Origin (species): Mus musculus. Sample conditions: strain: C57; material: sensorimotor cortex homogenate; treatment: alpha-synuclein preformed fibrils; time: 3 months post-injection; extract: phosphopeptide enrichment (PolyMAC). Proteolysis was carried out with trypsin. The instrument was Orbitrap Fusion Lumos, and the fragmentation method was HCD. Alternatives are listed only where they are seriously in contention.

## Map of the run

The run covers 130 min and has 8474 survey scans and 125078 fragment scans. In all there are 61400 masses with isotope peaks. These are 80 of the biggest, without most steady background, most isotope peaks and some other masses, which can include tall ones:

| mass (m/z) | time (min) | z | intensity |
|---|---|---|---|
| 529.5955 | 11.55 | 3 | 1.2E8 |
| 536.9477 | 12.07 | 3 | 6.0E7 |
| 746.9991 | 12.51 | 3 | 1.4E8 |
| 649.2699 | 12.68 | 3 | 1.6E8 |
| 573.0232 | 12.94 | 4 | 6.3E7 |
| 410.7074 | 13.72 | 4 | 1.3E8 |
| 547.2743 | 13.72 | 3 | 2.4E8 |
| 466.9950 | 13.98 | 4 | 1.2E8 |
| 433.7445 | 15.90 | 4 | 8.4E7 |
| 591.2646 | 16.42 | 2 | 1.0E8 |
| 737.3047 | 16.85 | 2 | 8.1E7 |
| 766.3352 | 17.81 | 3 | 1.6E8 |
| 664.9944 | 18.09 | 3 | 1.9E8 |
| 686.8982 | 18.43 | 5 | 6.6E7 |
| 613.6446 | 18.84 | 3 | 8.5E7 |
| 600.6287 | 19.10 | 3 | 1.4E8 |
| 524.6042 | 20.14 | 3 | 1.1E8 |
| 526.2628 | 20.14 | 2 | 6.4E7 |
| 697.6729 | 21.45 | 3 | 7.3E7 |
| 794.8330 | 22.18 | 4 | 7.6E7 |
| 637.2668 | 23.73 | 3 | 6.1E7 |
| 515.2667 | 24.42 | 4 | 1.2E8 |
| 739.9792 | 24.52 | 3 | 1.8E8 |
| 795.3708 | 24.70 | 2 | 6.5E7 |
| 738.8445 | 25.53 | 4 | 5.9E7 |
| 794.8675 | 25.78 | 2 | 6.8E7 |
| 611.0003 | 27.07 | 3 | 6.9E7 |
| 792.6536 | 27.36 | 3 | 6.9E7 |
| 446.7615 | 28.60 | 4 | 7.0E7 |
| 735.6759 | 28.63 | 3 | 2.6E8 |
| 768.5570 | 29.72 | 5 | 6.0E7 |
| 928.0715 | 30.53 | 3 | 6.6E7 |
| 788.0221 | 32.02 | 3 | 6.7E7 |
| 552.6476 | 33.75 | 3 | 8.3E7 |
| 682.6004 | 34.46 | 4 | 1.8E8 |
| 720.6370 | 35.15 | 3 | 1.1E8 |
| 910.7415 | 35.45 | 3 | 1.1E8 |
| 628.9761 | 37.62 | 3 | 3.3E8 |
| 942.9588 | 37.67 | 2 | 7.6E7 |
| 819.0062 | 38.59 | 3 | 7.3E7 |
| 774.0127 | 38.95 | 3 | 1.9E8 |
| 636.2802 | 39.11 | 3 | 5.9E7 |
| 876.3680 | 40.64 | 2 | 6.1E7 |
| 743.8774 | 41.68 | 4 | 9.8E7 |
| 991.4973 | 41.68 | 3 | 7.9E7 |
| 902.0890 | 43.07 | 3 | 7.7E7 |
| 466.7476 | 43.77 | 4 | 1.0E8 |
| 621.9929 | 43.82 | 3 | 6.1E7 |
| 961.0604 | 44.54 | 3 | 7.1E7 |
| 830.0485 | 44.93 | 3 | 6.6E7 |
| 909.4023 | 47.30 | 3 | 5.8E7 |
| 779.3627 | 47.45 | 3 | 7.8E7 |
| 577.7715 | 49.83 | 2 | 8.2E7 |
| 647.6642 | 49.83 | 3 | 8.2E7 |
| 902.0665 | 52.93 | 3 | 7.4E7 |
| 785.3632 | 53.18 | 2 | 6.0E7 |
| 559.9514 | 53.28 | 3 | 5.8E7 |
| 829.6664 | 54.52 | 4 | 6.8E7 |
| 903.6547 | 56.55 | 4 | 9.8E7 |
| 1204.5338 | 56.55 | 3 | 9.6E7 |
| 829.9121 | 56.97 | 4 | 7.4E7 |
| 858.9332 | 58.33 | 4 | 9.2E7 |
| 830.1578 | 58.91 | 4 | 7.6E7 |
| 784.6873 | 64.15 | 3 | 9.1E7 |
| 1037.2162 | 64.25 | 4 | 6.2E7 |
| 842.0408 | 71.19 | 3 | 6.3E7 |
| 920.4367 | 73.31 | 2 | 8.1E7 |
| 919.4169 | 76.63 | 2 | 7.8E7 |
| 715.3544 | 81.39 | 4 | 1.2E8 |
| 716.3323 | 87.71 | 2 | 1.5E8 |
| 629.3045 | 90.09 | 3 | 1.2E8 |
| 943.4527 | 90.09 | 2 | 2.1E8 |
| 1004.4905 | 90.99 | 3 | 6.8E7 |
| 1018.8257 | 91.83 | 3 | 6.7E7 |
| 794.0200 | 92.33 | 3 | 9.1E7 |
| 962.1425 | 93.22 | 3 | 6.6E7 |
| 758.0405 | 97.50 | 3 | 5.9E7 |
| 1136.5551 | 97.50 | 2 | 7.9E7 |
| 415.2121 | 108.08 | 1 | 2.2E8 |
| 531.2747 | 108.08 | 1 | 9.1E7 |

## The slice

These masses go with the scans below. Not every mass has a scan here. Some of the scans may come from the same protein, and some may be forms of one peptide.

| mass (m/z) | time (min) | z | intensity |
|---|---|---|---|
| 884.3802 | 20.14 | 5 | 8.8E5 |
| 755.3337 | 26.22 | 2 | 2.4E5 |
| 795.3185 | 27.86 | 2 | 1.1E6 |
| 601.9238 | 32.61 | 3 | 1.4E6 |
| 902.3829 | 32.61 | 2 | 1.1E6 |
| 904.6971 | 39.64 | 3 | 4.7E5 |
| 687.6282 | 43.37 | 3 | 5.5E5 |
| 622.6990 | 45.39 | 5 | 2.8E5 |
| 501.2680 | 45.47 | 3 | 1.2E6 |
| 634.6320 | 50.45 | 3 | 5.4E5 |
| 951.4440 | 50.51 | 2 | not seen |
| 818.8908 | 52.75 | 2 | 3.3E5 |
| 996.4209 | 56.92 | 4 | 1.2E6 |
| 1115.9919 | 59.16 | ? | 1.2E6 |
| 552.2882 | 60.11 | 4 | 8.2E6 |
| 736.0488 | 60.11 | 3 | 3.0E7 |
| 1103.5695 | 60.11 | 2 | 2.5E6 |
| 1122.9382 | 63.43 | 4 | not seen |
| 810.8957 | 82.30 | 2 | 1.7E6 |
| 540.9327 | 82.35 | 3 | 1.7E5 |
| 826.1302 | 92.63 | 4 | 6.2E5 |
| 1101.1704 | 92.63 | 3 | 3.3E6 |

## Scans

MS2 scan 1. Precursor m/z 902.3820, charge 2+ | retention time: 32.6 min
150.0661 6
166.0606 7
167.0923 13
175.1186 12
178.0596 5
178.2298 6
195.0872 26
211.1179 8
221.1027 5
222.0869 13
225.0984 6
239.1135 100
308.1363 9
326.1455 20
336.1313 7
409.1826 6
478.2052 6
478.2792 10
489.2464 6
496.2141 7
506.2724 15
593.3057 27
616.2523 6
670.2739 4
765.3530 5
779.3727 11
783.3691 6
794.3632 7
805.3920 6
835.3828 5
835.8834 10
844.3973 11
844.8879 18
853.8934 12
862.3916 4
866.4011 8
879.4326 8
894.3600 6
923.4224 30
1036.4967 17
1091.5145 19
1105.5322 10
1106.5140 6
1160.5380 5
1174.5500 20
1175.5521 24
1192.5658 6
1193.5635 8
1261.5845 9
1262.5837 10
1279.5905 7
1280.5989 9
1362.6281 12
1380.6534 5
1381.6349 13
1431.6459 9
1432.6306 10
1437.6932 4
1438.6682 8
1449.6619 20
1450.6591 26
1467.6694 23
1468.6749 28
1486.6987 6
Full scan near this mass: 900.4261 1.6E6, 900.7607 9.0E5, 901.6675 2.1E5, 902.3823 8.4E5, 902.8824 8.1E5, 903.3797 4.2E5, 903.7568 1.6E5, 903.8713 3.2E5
Putative peptide: THSTSSS[Phospho]IGSGESPFSR
Certainty: 85%
Alternatives: THSTSS[Phospho]SIGSGESPFSR [10%]; THSTS[Phospho]SSIGSGESPFSR [5%]
Same sequence; the site is what is uncertain.
Ion assignments (top candidate): y1 (175.12) | a2 (211.12) | b2-H2O (221.10) | int. HS (225.10) | b2 (239.11) | b3-H2O (308.14) | b3 (326.15) | b4-H2O (409.18) | y4-NH3 (489.25) | b5-H2O (496.21) | y4 (506.27) | y5 (593.31) | b7-H3PO4 (670.27) | y7 (779.37) | b8-H3PO4 (783.37) | y8 (866.40) | y9 (923.42) | y10 (1036.50) | y11-H3PO4 (1105.53) | y12-H3PO4 (1192.57) | y12-H3PO4 isotope (1193.56) | y13-H3PO4 (1279.59) | y13-H3PO4 isotope (1280.60) | y14-H3PO4 (1380.65) | y15-H3PO4 (1467.67) | y15-H3PO4 isotope (1468.67)

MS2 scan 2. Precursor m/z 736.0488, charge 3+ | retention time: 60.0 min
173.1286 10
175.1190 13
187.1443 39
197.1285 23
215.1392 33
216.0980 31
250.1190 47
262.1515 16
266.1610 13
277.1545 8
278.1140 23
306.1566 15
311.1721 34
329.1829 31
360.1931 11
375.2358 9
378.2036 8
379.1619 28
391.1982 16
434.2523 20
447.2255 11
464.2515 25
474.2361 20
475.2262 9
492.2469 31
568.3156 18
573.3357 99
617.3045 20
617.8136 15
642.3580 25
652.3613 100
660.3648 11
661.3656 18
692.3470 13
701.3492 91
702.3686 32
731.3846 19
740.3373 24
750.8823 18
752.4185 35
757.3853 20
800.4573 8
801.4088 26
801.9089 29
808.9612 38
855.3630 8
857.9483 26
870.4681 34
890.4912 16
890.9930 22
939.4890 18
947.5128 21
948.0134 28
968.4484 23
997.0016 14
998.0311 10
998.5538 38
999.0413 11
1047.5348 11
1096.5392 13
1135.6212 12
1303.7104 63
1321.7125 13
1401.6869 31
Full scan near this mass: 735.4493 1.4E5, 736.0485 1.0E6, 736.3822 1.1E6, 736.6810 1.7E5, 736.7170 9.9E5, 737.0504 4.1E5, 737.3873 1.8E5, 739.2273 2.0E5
Putative peptide: ITNYLTVPAHKLDS[Phospho]PTLSR
Certainty: 99%
Ion assignments: y1 (175.12) | a2 (187.14) | b2-H2O (197.13) | b2 (215.14) | int. TN (216.10) | int. NY-CO (250.12) | y2 (262.15) | int. HK (266.16) | int. YL (277.15) | int. NY (278.11) | int. PAH (306.16) | b3-H2O (311.17) | b3 (329.18) | int. YLT-H2O (360.19) | y3 (375.24) | int. YLT (378.20) | int. TNY (379.16) | int. NYL (391.20) | int. PAHK (434.25) | a4 (464.25) | b4-H2O (474.24) | b4 (492.25) | y10-H3PO4++ (568.32) | y5 (573.34) | y10++ (617.30) | y6-H3PO4 (642.36) | y12-H3PO4++ (652.36) | y12-H2O++ (692.35) | y12++ (701.35) | y6 (740.34) | y13++ (750.88) | y14-H3PO4++ (752.42) | y7-H3PO4 (757.39) | y14++ (801.41) | y14++ isotope (801.91) | y15-H3PO4++ (808.96) | y7 (855.36) | y15++ (857.95) | y8-H3PO4 (870.47) | y16-H3PO4++ (890.49) | y16-H3PO4++ isotope (890.99) | y16++ (939.49) | y17-H3PO4++ (947.51) | y17-H3PO4++ isotope (948.01) | y8 (968.45) | y18-H3PO4++ (998.03) | y9 (1096.54) | y10-H3PO4 (1135.62) | y12-H3PO4 (1303.71) | y12 (1401.69)

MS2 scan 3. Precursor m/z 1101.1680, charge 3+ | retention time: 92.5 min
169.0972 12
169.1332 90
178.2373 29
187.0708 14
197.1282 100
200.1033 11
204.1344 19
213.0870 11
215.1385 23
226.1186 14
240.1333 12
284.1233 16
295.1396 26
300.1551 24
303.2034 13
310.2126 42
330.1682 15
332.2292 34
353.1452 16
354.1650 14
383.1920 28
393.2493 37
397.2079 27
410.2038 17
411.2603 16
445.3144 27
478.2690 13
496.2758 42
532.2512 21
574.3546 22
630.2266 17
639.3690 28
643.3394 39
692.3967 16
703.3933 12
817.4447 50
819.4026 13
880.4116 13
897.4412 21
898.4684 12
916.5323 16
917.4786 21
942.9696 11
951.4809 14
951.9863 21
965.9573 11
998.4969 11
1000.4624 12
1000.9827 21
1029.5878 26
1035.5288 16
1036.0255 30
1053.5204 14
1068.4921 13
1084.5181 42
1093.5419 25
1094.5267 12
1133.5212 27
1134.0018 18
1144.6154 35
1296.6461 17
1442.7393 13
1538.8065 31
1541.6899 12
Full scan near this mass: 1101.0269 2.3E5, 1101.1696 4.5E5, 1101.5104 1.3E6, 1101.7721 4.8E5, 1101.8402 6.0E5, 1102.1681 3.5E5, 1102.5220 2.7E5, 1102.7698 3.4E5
Putative peptide: ADLPVITIDPAS[Phospho]PQS[Phospho]PES[Phospho]VDLVNEELKGK
Certainty: 90%
Ion assignments: b2 (187.07) | y2 (204.13) | int. DPA (284.12) | b3 (300.16) | int. LPV (310.21) | int. TID (330.17) | y3 (332.23) | b4 (397.21) | int. PVIT (411.26) | y4 (445.31) | b5-H2O (478.27) | b5 (496.28) | y5 (574.35) | int. PVITID (639.37) | b7-H2O (692.40) | y6 (703.39) | y7 (817.44) | y17-H3PO4++ (965.96) | y9 (1029.59) | y10 (1144.62) | y14-H3PO4 (1538.81)

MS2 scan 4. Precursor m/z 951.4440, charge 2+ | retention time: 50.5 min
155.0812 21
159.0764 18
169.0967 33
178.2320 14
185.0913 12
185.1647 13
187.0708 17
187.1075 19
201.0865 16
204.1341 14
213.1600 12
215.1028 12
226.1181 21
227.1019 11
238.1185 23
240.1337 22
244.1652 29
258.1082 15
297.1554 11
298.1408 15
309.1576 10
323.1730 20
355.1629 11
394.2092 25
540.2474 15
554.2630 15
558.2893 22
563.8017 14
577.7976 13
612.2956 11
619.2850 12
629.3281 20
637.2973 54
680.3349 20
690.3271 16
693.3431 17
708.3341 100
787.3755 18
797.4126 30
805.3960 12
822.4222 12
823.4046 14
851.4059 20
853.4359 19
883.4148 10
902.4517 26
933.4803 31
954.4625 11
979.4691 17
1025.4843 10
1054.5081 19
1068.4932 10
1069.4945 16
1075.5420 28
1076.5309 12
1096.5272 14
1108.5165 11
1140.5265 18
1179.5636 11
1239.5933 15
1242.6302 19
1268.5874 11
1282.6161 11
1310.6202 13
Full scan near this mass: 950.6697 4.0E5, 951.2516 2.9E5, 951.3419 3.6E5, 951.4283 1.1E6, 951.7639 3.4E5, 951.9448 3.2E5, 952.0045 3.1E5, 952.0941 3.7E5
Putative peptide: IVES[Phospho]PELSKDEDYLGK
Certainty: 55%
Alternatives: something unlisted [45%]
Ion assignments: a2 (185.16) | y2-NH3 (187.11) | y2 (204.13) | b2 (213.16) | parent-H3PO4++ (902.45) | y9 (1054.51)

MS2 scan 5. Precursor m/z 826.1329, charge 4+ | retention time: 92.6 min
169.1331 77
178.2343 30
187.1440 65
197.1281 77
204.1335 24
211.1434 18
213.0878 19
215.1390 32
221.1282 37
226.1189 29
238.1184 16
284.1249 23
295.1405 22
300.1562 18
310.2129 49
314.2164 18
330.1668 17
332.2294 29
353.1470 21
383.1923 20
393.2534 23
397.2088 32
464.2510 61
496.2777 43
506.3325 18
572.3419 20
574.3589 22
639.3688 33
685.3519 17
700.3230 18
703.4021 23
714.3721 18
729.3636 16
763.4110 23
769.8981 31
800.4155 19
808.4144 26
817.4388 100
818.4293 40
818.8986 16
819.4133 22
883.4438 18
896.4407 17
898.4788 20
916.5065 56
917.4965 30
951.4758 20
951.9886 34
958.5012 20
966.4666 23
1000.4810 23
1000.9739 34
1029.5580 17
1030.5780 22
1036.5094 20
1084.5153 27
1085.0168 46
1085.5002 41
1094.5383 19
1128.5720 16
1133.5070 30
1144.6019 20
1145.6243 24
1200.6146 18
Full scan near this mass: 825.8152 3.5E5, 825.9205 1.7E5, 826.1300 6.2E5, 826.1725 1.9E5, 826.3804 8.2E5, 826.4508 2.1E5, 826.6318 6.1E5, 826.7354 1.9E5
Same neutral mass as scan 3, in a different charge state and at about the same time. The peaks in common include that scan's b4, b5, y2, y3, y5, y6, y7 and y10.
Putative peptide: ADLPVITIDPAS[Phospho]PQS[Phospho]PES[Phospho]VDLVNEELKGK
Certainty: 75%
Alternatives: ADLPVIT[Phospho]IDPASPQS[Phospho]PES[Phospho]VDLVNEELKGK [5%]; ADLPVIT[Phospho]IDPAS[Phospho]PQSPES[Phospho]VDLVNEELKGK [5%]; something unlisted [15%]
Same sequence; the site is what is uncertain.
Ion assignments (top candidate): y2 (204.13) | int. DPA (284.12) | b3 (300.16) | int. LPV (310.21) | y3-H2O (314.22) | int. TID (330.17) | y3 (332.23) | b4 (397.21) | b5 (496.28) | y5 (574.36) | int. PVITID (639.37) | y6 (703.40) | y14-H3PO4++ (769.90) | y7-NH3 (800.42) | y7 (817.44) | y14++ (818.90) | y8 (916.51) | y20-H3PO4++ (1133.51) | y10 (1144.60)

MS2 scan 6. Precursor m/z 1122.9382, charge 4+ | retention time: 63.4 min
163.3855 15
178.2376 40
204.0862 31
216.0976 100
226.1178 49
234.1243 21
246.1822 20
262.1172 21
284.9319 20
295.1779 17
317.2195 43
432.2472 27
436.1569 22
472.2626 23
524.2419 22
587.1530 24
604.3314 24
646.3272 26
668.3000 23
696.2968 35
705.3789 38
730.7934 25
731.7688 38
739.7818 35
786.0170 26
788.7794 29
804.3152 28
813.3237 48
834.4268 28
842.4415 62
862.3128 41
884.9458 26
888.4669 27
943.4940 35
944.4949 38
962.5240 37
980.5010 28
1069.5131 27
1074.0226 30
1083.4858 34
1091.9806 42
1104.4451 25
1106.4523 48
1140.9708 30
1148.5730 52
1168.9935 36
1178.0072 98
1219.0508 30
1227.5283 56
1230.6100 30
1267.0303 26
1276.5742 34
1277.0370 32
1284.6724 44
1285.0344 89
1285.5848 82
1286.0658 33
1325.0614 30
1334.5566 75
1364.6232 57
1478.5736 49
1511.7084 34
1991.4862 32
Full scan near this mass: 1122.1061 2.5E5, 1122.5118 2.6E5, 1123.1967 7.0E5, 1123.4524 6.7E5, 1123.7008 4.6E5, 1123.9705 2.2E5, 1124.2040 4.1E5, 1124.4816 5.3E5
Putative peptide: SQLDDHPES[Phospho]DEENFVDVGDDS[Phospho]DDEKFTDADKETATDAVK
Certainty: 85%
Alternatives: something unlisted [15%]
Ion assignments: b2 (216.10) | int. NF-CO (234.12) | y2 (246.18) | int. NF (262.12) | y3 (317.22) | y4 (432.25) | y6 (604.33) | a6 (668.30) | b6 (696.30) | y7 (705.38) | b13-H3PO4++ (739.78) | b13++ (788.78) | b14-H3PO4++ (813.32) | y8 (834.43) | b14++ (862.31) | y16++ (884.95) | y9 (962.52) | y20-H3PO4++ (1091.98) | b10-H3PO4 (1106.45) | y20++ (1140.97) | y11 (1148.57) | y22-H3PO4++ (1178.01) | b13-H3PO4 (1478.57)

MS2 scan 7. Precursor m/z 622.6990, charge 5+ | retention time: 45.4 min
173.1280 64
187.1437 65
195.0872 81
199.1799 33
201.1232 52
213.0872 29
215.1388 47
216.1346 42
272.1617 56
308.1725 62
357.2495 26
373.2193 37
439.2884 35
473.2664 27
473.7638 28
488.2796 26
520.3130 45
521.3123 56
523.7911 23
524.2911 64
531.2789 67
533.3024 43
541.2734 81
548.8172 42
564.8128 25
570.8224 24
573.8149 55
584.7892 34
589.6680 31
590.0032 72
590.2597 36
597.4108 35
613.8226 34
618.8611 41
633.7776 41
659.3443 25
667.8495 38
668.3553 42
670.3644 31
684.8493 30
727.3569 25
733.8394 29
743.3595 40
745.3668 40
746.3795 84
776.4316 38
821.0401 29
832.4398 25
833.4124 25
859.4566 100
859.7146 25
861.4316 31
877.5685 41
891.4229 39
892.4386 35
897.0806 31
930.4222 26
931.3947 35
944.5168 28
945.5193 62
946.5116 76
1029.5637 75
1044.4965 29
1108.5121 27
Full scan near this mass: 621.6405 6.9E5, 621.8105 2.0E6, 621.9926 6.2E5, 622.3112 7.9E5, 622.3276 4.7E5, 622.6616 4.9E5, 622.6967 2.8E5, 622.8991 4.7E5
Putative peptide: GHLLLDSDERPS[Phospho]PEEEEGKQIHTGSLR
Certainty: 45%
Alternatives: GHLLLDS[Phospho]DERPSPEEEEGKQIHTGSLR [45%]
Same sequence; the site is what is uncertain.
Ion assignments (top candidate): b2 (195.09) | b3 (308.17) | y9++ (520.31) | y5 (533.30) | y10++ (548.82) | y6 (670.36) | y21+++ (821.04) | b8-H2O (833.41) | b22+++ (859.71) | y23+++ (897.08) | y16-NH3++ (930.42)

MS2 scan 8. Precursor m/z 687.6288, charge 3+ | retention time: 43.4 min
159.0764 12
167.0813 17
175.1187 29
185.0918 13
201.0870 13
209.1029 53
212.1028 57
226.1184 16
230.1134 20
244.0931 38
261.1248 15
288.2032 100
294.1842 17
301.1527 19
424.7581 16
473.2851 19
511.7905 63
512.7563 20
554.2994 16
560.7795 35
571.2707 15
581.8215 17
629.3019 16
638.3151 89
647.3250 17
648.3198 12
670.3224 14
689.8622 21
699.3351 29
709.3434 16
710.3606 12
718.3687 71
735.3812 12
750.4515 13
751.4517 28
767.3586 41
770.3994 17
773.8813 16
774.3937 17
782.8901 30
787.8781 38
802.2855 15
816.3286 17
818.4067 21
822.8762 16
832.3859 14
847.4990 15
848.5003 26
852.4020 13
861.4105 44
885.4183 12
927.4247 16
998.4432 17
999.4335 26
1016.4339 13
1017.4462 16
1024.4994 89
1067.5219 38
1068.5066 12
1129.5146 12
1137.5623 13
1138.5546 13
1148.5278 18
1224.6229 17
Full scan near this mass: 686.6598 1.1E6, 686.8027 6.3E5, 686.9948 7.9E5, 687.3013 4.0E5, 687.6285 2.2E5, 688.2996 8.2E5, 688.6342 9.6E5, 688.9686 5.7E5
Putative peptide: ASAAEGSEAS[Phospho]PPSLRS[Phospho]DLR
Certainty: 35%
Alternatives: ASAAEGSEAS[Phospho]PPS[Phospho]LRSDLR [30%]; ASAAEGS[Phospho]EASPPSLRS[Phospho]DLR [15%]; ASAAEGS[Phospho]EASPPS[Phospho]LRSDLR [10%]
Same sequence; the site is what is uncertain.
Ion assignments (top candidate): b2 (159.08) | y1 (175.12) | b3-H2O (212.10) | b3 (230.11) | y2 (288.20) | b4 (301.15) | y9-H3PO4++ (511.79) | y9++ (560.78) | y14-H3PO4++ (767.36)

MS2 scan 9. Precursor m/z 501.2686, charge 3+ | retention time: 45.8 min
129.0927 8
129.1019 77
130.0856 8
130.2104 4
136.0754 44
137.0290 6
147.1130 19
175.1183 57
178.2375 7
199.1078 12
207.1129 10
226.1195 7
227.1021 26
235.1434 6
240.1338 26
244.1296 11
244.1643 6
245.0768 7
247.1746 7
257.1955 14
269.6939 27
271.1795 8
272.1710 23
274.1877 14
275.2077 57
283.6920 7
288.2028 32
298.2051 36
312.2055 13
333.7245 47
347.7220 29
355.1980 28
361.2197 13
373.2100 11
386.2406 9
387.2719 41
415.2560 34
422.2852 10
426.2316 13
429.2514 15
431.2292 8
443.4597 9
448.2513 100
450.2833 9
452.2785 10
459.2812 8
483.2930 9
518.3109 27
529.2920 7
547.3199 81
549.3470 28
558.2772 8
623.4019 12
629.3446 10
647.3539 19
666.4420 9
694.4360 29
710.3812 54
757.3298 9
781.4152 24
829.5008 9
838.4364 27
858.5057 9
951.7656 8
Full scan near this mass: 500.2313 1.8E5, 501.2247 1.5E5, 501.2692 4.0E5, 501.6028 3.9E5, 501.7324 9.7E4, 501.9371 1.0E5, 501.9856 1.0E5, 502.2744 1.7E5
Putative peptide: RKLS[Phospho]VGAYVSSVR
Certainty: 99%
Ion assignments: imm(Y) (136.08) | y1 (175.12) | y2 (274.19) | b5-H3PO4++ (283.69) | b6-H3PO4++ (312.21) | b7-H3PO4++ (347.72) | y3 (361.22) | int. VSSV (373.21) | b8-H3PO4++ (429.25) | y4-NH3 (431.23) | y4 (448.25) | y5 (547.32) | b6-H3PO4 (623.40) | b7-H3PO4 (694.44) | y6 (710.38) | y7 (781.42) | y8 (838.44)

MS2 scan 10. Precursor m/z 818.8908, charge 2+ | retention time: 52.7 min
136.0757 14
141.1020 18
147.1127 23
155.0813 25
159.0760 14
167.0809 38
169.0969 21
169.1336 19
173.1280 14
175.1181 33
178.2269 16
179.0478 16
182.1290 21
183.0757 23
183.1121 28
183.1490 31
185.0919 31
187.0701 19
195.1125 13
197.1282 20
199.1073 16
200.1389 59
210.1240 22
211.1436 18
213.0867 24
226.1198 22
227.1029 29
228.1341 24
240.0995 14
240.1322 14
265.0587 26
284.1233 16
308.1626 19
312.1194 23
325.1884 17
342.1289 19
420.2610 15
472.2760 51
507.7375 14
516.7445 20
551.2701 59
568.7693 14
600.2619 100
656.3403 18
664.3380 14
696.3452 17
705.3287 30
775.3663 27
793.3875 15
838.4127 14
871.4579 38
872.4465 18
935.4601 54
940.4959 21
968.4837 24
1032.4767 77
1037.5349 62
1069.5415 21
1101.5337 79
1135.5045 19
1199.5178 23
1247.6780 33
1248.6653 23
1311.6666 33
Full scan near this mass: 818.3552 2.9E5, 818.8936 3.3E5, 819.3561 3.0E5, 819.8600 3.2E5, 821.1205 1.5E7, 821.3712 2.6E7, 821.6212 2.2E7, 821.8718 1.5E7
Putative peptide: QVPLPS[Phospho]PSSM[Oxidation]SAALR
Certainty: 99%
Ion assignments: y1 (175.12) | a2 (200.14) | b2-H2O (210.12) | b2 (228.13) | b3-NH3 (308.16) | b3 (325.19) | b4-H2O (420.26) | y11-H3PO4++ (551.27) | y11++ (600.26) | y13-H3PO4++ (656.34) | y6 (664.34) | y13++ (705.33) | y8 (838.41) | y9-CH4SO (871.46) | y9 (935.46) | y11-H3PO4 (1101.53) | y11 (1199.52) | y13-H3PO4 (1311.67)

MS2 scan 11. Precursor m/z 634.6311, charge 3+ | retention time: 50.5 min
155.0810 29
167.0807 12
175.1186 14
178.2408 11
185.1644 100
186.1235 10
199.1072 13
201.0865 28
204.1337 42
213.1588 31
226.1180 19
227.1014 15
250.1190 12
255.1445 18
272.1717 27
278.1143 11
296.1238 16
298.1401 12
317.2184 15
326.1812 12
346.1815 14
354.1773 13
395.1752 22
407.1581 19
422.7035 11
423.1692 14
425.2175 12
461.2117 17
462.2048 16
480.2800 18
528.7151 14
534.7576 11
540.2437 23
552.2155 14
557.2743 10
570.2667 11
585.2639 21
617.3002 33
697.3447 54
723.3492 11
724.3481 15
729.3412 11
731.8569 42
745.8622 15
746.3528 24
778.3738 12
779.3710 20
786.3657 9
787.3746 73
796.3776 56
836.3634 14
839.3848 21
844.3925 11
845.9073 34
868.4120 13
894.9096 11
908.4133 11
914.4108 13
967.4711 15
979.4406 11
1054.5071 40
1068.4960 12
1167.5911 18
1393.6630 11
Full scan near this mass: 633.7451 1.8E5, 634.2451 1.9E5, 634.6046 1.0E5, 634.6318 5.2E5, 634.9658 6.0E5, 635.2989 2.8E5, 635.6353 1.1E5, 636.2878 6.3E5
Putative peptide: IVES[Phospho]PELSKDEDYLGK
Certainty: 99%
Ion assignments: a2 (185.16) | y2-H2O (186.12) | int. PE-CO (199.11) | y2 (204.13) | b2 (213.16) | int. PE (227.10) | y3 (317.22) | y4 (480.28) | y12++ (697.34) | y6 (724.35) | y13-H3PO4++ (731.86) | y14-H3PO4++ (796.38) | y14-H2O++ (836.36) | y7 (839.38) | y15-H3PO4++ (845.91) | y15++ (894.91) | y8 (967.47) | y9 (1054.51) | y10 (1167.59) | y12 (1393.66)

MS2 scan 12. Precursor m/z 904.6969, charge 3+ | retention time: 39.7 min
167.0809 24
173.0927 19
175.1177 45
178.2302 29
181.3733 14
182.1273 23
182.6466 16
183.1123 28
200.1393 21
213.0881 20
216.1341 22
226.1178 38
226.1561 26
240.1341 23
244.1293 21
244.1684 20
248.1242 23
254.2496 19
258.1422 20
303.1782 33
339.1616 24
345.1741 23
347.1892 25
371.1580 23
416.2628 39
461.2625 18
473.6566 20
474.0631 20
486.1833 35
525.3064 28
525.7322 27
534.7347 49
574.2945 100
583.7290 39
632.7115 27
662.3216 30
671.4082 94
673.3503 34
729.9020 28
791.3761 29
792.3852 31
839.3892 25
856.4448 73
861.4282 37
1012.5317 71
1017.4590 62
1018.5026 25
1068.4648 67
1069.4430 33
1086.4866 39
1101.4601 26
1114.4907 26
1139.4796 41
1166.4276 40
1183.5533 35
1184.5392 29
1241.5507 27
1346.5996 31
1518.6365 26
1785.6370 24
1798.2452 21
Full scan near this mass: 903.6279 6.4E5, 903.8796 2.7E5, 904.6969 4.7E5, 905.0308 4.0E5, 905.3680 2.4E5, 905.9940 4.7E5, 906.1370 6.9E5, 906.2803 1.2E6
Putative peptide: SKEPSSPGTDDVFTPGSS[Phospho]DS[Phospho]PSSQR
Certainty: 40%
Alternatives: SKEPSSPGTDDVFTPGS[Phospho]SDS[Phospho]PSSQR [30%]; SKEPSSPGTDDVFTPGS[Phospho]S[Phospho]DSPSSQR [10%]; something unlisted [20%]
Same sequence; the site is what is uncertain.
Ion assignments (top candidate): b3++ (173.09) | y1 (175.12) | b2 (216.13) | y2 (303.18) | b3 (345.17) | int. PGTDD (486.18) | y5 (574.29) | y11-H3PO4++ (583.73) | y11++ (632.71) | b21-H3PO4++ (1069.44) | b11 (1101.46) | y11-H3PO4 (1166.43)

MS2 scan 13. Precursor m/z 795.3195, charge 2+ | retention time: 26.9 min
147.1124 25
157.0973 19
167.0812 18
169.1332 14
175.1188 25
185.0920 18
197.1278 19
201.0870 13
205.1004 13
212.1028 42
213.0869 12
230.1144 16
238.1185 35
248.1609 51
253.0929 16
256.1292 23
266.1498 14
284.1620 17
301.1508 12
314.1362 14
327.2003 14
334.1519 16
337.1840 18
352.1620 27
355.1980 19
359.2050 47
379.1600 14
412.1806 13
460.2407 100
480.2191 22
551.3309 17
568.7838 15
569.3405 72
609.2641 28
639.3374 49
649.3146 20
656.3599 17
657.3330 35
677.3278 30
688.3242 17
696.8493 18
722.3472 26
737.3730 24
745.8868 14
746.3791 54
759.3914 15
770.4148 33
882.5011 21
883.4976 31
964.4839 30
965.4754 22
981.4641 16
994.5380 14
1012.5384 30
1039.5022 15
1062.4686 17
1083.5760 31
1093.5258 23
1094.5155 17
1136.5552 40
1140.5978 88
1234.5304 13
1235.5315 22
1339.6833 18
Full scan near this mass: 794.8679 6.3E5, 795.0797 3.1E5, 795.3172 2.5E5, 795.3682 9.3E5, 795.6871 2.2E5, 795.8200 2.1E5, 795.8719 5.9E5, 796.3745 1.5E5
Putative peptide: ASAAEGS[Phospho]EAS[Phospho]PPSLR
Certainty: 85%
Alternatives: something unlisted [15%]
Ion assignments: y1 (175.12) | b3-H2O (212.10) | b3 (230.11) | b4 (301.15) | y7-H3PO4++ (355.20) | b5-H2O (412.18) | y5-H2O (551.33) | y5 (569.34) | y10-H3PO4 (1062.47)

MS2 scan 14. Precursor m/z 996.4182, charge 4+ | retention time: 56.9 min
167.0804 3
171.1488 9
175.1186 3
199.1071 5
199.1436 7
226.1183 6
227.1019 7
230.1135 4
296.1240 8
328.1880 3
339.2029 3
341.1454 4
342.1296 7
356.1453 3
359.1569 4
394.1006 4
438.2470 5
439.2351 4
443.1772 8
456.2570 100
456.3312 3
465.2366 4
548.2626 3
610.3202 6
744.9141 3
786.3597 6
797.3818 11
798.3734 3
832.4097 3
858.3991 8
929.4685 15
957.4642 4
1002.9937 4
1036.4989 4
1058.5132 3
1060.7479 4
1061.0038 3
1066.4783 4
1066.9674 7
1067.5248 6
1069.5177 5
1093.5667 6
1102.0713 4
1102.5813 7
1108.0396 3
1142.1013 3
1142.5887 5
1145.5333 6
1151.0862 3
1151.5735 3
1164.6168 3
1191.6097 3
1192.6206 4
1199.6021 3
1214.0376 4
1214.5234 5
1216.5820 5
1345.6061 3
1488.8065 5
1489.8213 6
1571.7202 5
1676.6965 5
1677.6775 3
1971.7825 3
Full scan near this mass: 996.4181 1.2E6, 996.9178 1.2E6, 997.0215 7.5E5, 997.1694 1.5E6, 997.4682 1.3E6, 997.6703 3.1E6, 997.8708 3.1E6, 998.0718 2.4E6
Putative peptide: VVETQWDVSSAAS[Phospho]PESPEEC[Carbamidomethyl]ARPEEPAS[Phospho]PEDPPSR
Certainty: 25%
Alternatives: VVETQWDVSSAASPES[Phospho]PEEC[Carbamidomethyl]ARPEEPAS[Phospho]PEDPPSR [20%]; VVETQWDVSS[Phospho]AASPESPEEC[Carbamidomethyl]ARPEEPAS[Phospho]PEDPPSR [5%]; VVETQWDVS[Phospho]SAASPESPEEC[Carbamidomethyl]ARPEEPAS[Phospho]PEDPPSR [5%]; something unlisted [45%]
Same sequence; the site is what is uncertain.
Ion assignments (top candidate): a2 (171.15) | y1 (175.12) | b2 (199.14) | int. SAA (230.11) | b3 (328.19) | int. ETQ-H2O (341.15) | int. PED (342.13) | int. PEE (356.15) | int. ETQ (359.16) | int. S[Phospho]PE (394.10) | y4-H2O (438.25) | y4-NH3 (439.24) | int. ESPE (443.18) | y4 (456.26) | y7 (797.38) | b7 (858.40) | a8 (929.47) | b8 (957.46) | y19-H3PO4++ (1066.48)

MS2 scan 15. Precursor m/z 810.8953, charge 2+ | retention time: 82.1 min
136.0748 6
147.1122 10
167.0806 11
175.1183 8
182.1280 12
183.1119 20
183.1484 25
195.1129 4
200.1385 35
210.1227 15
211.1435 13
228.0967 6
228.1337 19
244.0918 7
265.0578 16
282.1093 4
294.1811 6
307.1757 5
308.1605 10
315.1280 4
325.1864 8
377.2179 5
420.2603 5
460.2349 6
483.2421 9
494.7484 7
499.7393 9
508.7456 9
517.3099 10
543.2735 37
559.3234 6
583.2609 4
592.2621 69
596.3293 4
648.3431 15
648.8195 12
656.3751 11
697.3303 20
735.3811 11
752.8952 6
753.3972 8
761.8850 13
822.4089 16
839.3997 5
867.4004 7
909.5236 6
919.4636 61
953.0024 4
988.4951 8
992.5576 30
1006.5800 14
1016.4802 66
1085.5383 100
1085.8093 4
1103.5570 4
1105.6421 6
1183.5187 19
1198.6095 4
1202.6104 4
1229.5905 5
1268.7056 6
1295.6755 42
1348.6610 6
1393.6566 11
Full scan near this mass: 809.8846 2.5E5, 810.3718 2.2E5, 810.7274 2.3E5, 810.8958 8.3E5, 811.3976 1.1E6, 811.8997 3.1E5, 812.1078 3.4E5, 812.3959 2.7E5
Relative to scan 10, the neutral mass is about 15.99 Da lighter. Recurring here: scan 10's b2, b3 and y1. Shifted by that mass, divided by the ion's charge: that scan's y6 to 648.34, y8 to 822.41, y9 to 919.46, y11 to 1183.52, y11++ to 592.26.
Putative peptide: QVPLPS[Phospho]PSSMSAALR
Certainty: 99%
Ion assignments: y1 (175.12) | int. PL-CO (183.15) | a2 (200.14) | b2-H2O (210.12) | int. PL (211.14) | b2 (228.13) | int. PS[Phospho] (265.06) | b3-H2O (307.18) | b3-NH3 (308.16) | b3 (325.19) | b4-H2O (420.26) | y9++ (460.23) | y10-H3PO4++ (494.75) | y5 (517.31) | y11-H3PO4++ (543.27) | y11-H2O++ (583.26) | y11++ (592.26) | y6 (648.34) | y13++ (697.33) | y7 (735.38) | y8 (822.41) | y9 (919.46) | y10-H3PO4 (988.50) | y11-H3PO4 (1085.54) | y11 (1183.52) | y12-H3PO4 (1198.61) | y13-H3PO4 (1295.68) | y13 (1393.66)

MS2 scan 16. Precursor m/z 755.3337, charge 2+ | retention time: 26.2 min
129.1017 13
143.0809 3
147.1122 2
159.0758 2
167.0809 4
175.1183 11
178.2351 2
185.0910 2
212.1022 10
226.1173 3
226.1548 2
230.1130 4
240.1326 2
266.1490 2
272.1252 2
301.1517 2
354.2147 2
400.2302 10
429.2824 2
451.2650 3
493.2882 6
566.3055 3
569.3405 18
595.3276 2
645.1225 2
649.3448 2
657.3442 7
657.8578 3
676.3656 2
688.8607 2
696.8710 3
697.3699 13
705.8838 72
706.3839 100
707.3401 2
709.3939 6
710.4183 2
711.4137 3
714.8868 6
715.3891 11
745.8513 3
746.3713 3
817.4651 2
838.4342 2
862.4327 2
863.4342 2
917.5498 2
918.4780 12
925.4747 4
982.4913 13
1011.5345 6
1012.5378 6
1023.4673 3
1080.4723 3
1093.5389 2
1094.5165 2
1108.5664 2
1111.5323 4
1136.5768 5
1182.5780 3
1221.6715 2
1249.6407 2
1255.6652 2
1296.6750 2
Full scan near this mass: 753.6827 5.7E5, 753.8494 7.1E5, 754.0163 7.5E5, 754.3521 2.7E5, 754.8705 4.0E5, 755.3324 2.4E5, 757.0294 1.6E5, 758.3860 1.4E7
Against scan 13, the neutral mass is about 79.97 Da lighter. Shared peaks include scan 13's b3, b4, y1 and y5.
Putative peptide: ASAAEGSEAS[Phospho]PPSLR
Certainty: 98%
Ion assignments: b2 (159.08) | y1 (175.12) | b3-H2O (212.10) | b3 (230.11) | b4 (301.15) | y5 (569.34) | y7-H3PO4 (709.39) | y8-H3PO4 (838.43) | y9-H3PO4 (925.47) | y10-H3PO4 (982.49) | y9 (1023.47) | y10 (1080.47) | y11-H3PO4 (1111.53) | y12-H3PO4 (1182.58)

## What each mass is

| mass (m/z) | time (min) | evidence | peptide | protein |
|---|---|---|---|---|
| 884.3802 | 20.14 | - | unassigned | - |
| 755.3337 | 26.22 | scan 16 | ASAAEGSEAS[Phospho]PPSLR | Kbtbd11 |
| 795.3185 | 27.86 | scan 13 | ASAAEGS[Phospho]EAS[Phospho]PPSLR | Kbtbd11 |
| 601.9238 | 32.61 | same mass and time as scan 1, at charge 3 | THSTSSS[Phospho]IGSGESPFSR (site uncertain) | Ndrg3 |
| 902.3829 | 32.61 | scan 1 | THSTSSS[Phospho]IGSGESPFSR (site uncertain) | Ndrg3 |
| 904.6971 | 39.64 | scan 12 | SKEPSSPGTDDVFTPGSS[Phospho]DS[Phospho]PSSQR (only a guess) | Slc9a1, if the peptide is right |
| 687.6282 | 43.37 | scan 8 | ASAAEGSEAS[Phospho]PPSLRS[Phospho]DLR (site uncertain) | Kbtbd11 |
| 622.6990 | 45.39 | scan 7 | GHLLLDSDERPS[Phospho]PEEEEGKQIHTGSLR (site uncertain) | Abcc5 |
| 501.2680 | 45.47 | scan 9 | RKLS[Phospho]VGAYVSSVR | Sec23ip |
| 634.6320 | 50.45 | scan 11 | IVES[Phospho]PELSKDEDYLGK | Sec23ip |
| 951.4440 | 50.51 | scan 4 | IVES[Phospho]PELSKDEDYLGK (uncertain) | Sec23ip, if the peptide is right |
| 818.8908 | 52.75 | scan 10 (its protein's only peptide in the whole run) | QVPLPS[Phospho]PSSM[Oxidation]SAALR | Doc2a (rests on one peptide) |
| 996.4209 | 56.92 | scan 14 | VVETQWDVSSAAS[Phospho]PESPEEC[Carbamidomethyl]ARPEEPAS[Phospho]PEDPPSR (only a guess) | Kbtbd11, if the peptide is right |
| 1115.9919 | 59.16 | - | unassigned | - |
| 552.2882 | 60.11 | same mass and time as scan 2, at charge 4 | ITNYLTVPAHKLDS[Phospho]PTLSR | Slc9a1 |
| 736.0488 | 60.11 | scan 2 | ITNYLTVPAHKLDS[Phospho]PTLSR | Slc9a1 |
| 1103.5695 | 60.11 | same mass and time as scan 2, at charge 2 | ITNYLTVPAHKLDS[Phospho]PTLSR | Slc9a1 |
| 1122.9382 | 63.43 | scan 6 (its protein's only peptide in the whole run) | SQLDDHPES[Phospho]DEENFVDVGDDS[Phospho]DDEKFTDADKETATDAVK | Cebpz (rests on one peptide) |
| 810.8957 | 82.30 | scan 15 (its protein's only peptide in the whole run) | QVPLPS[Phospho]PSSMSAALR | Doc2a (rests on one peptide) |
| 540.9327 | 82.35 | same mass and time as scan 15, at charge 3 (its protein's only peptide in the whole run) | QVPLPS[Phospho]PSSMSAALR | Doc2a (rests on one peptide) |
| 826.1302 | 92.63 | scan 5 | ADLPVITIDPAS[Phospho]PQS[Phospho]PES[Phospho]VDLVNEELKGK (site uncertain) | Slc9a1 |
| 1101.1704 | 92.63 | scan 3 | ADLPVITIDPAS[Phospho]PQS[Phospho]PES[Phospho]VDLVNEELKGK | Slc9a1 |

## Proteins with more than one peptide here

- Scans 2, 3 and 5: 2 peptides of Sodium/hydrogen exchanger 1 (Slc9a1, Q61165). These scans cover residues 684-702 and 716-744 of its 820 residues. Scan 12 may belong here too.
- Scans 8, 13 and 16: 2 peptides of Kelch repeat and BTB domain-containing protein 11 (Kbtbd11, Q8BNW9). These scans cover residues 61-79 of its 633 residues. Scan 14 may belong here too.
- Scans 9 and 11: 2 peptides of SEC23-interacting protein (Sec23ip, G3X928). These scans cover residues 745-757 and 921-936 of its 998 residues. Scan 4 may belong here too.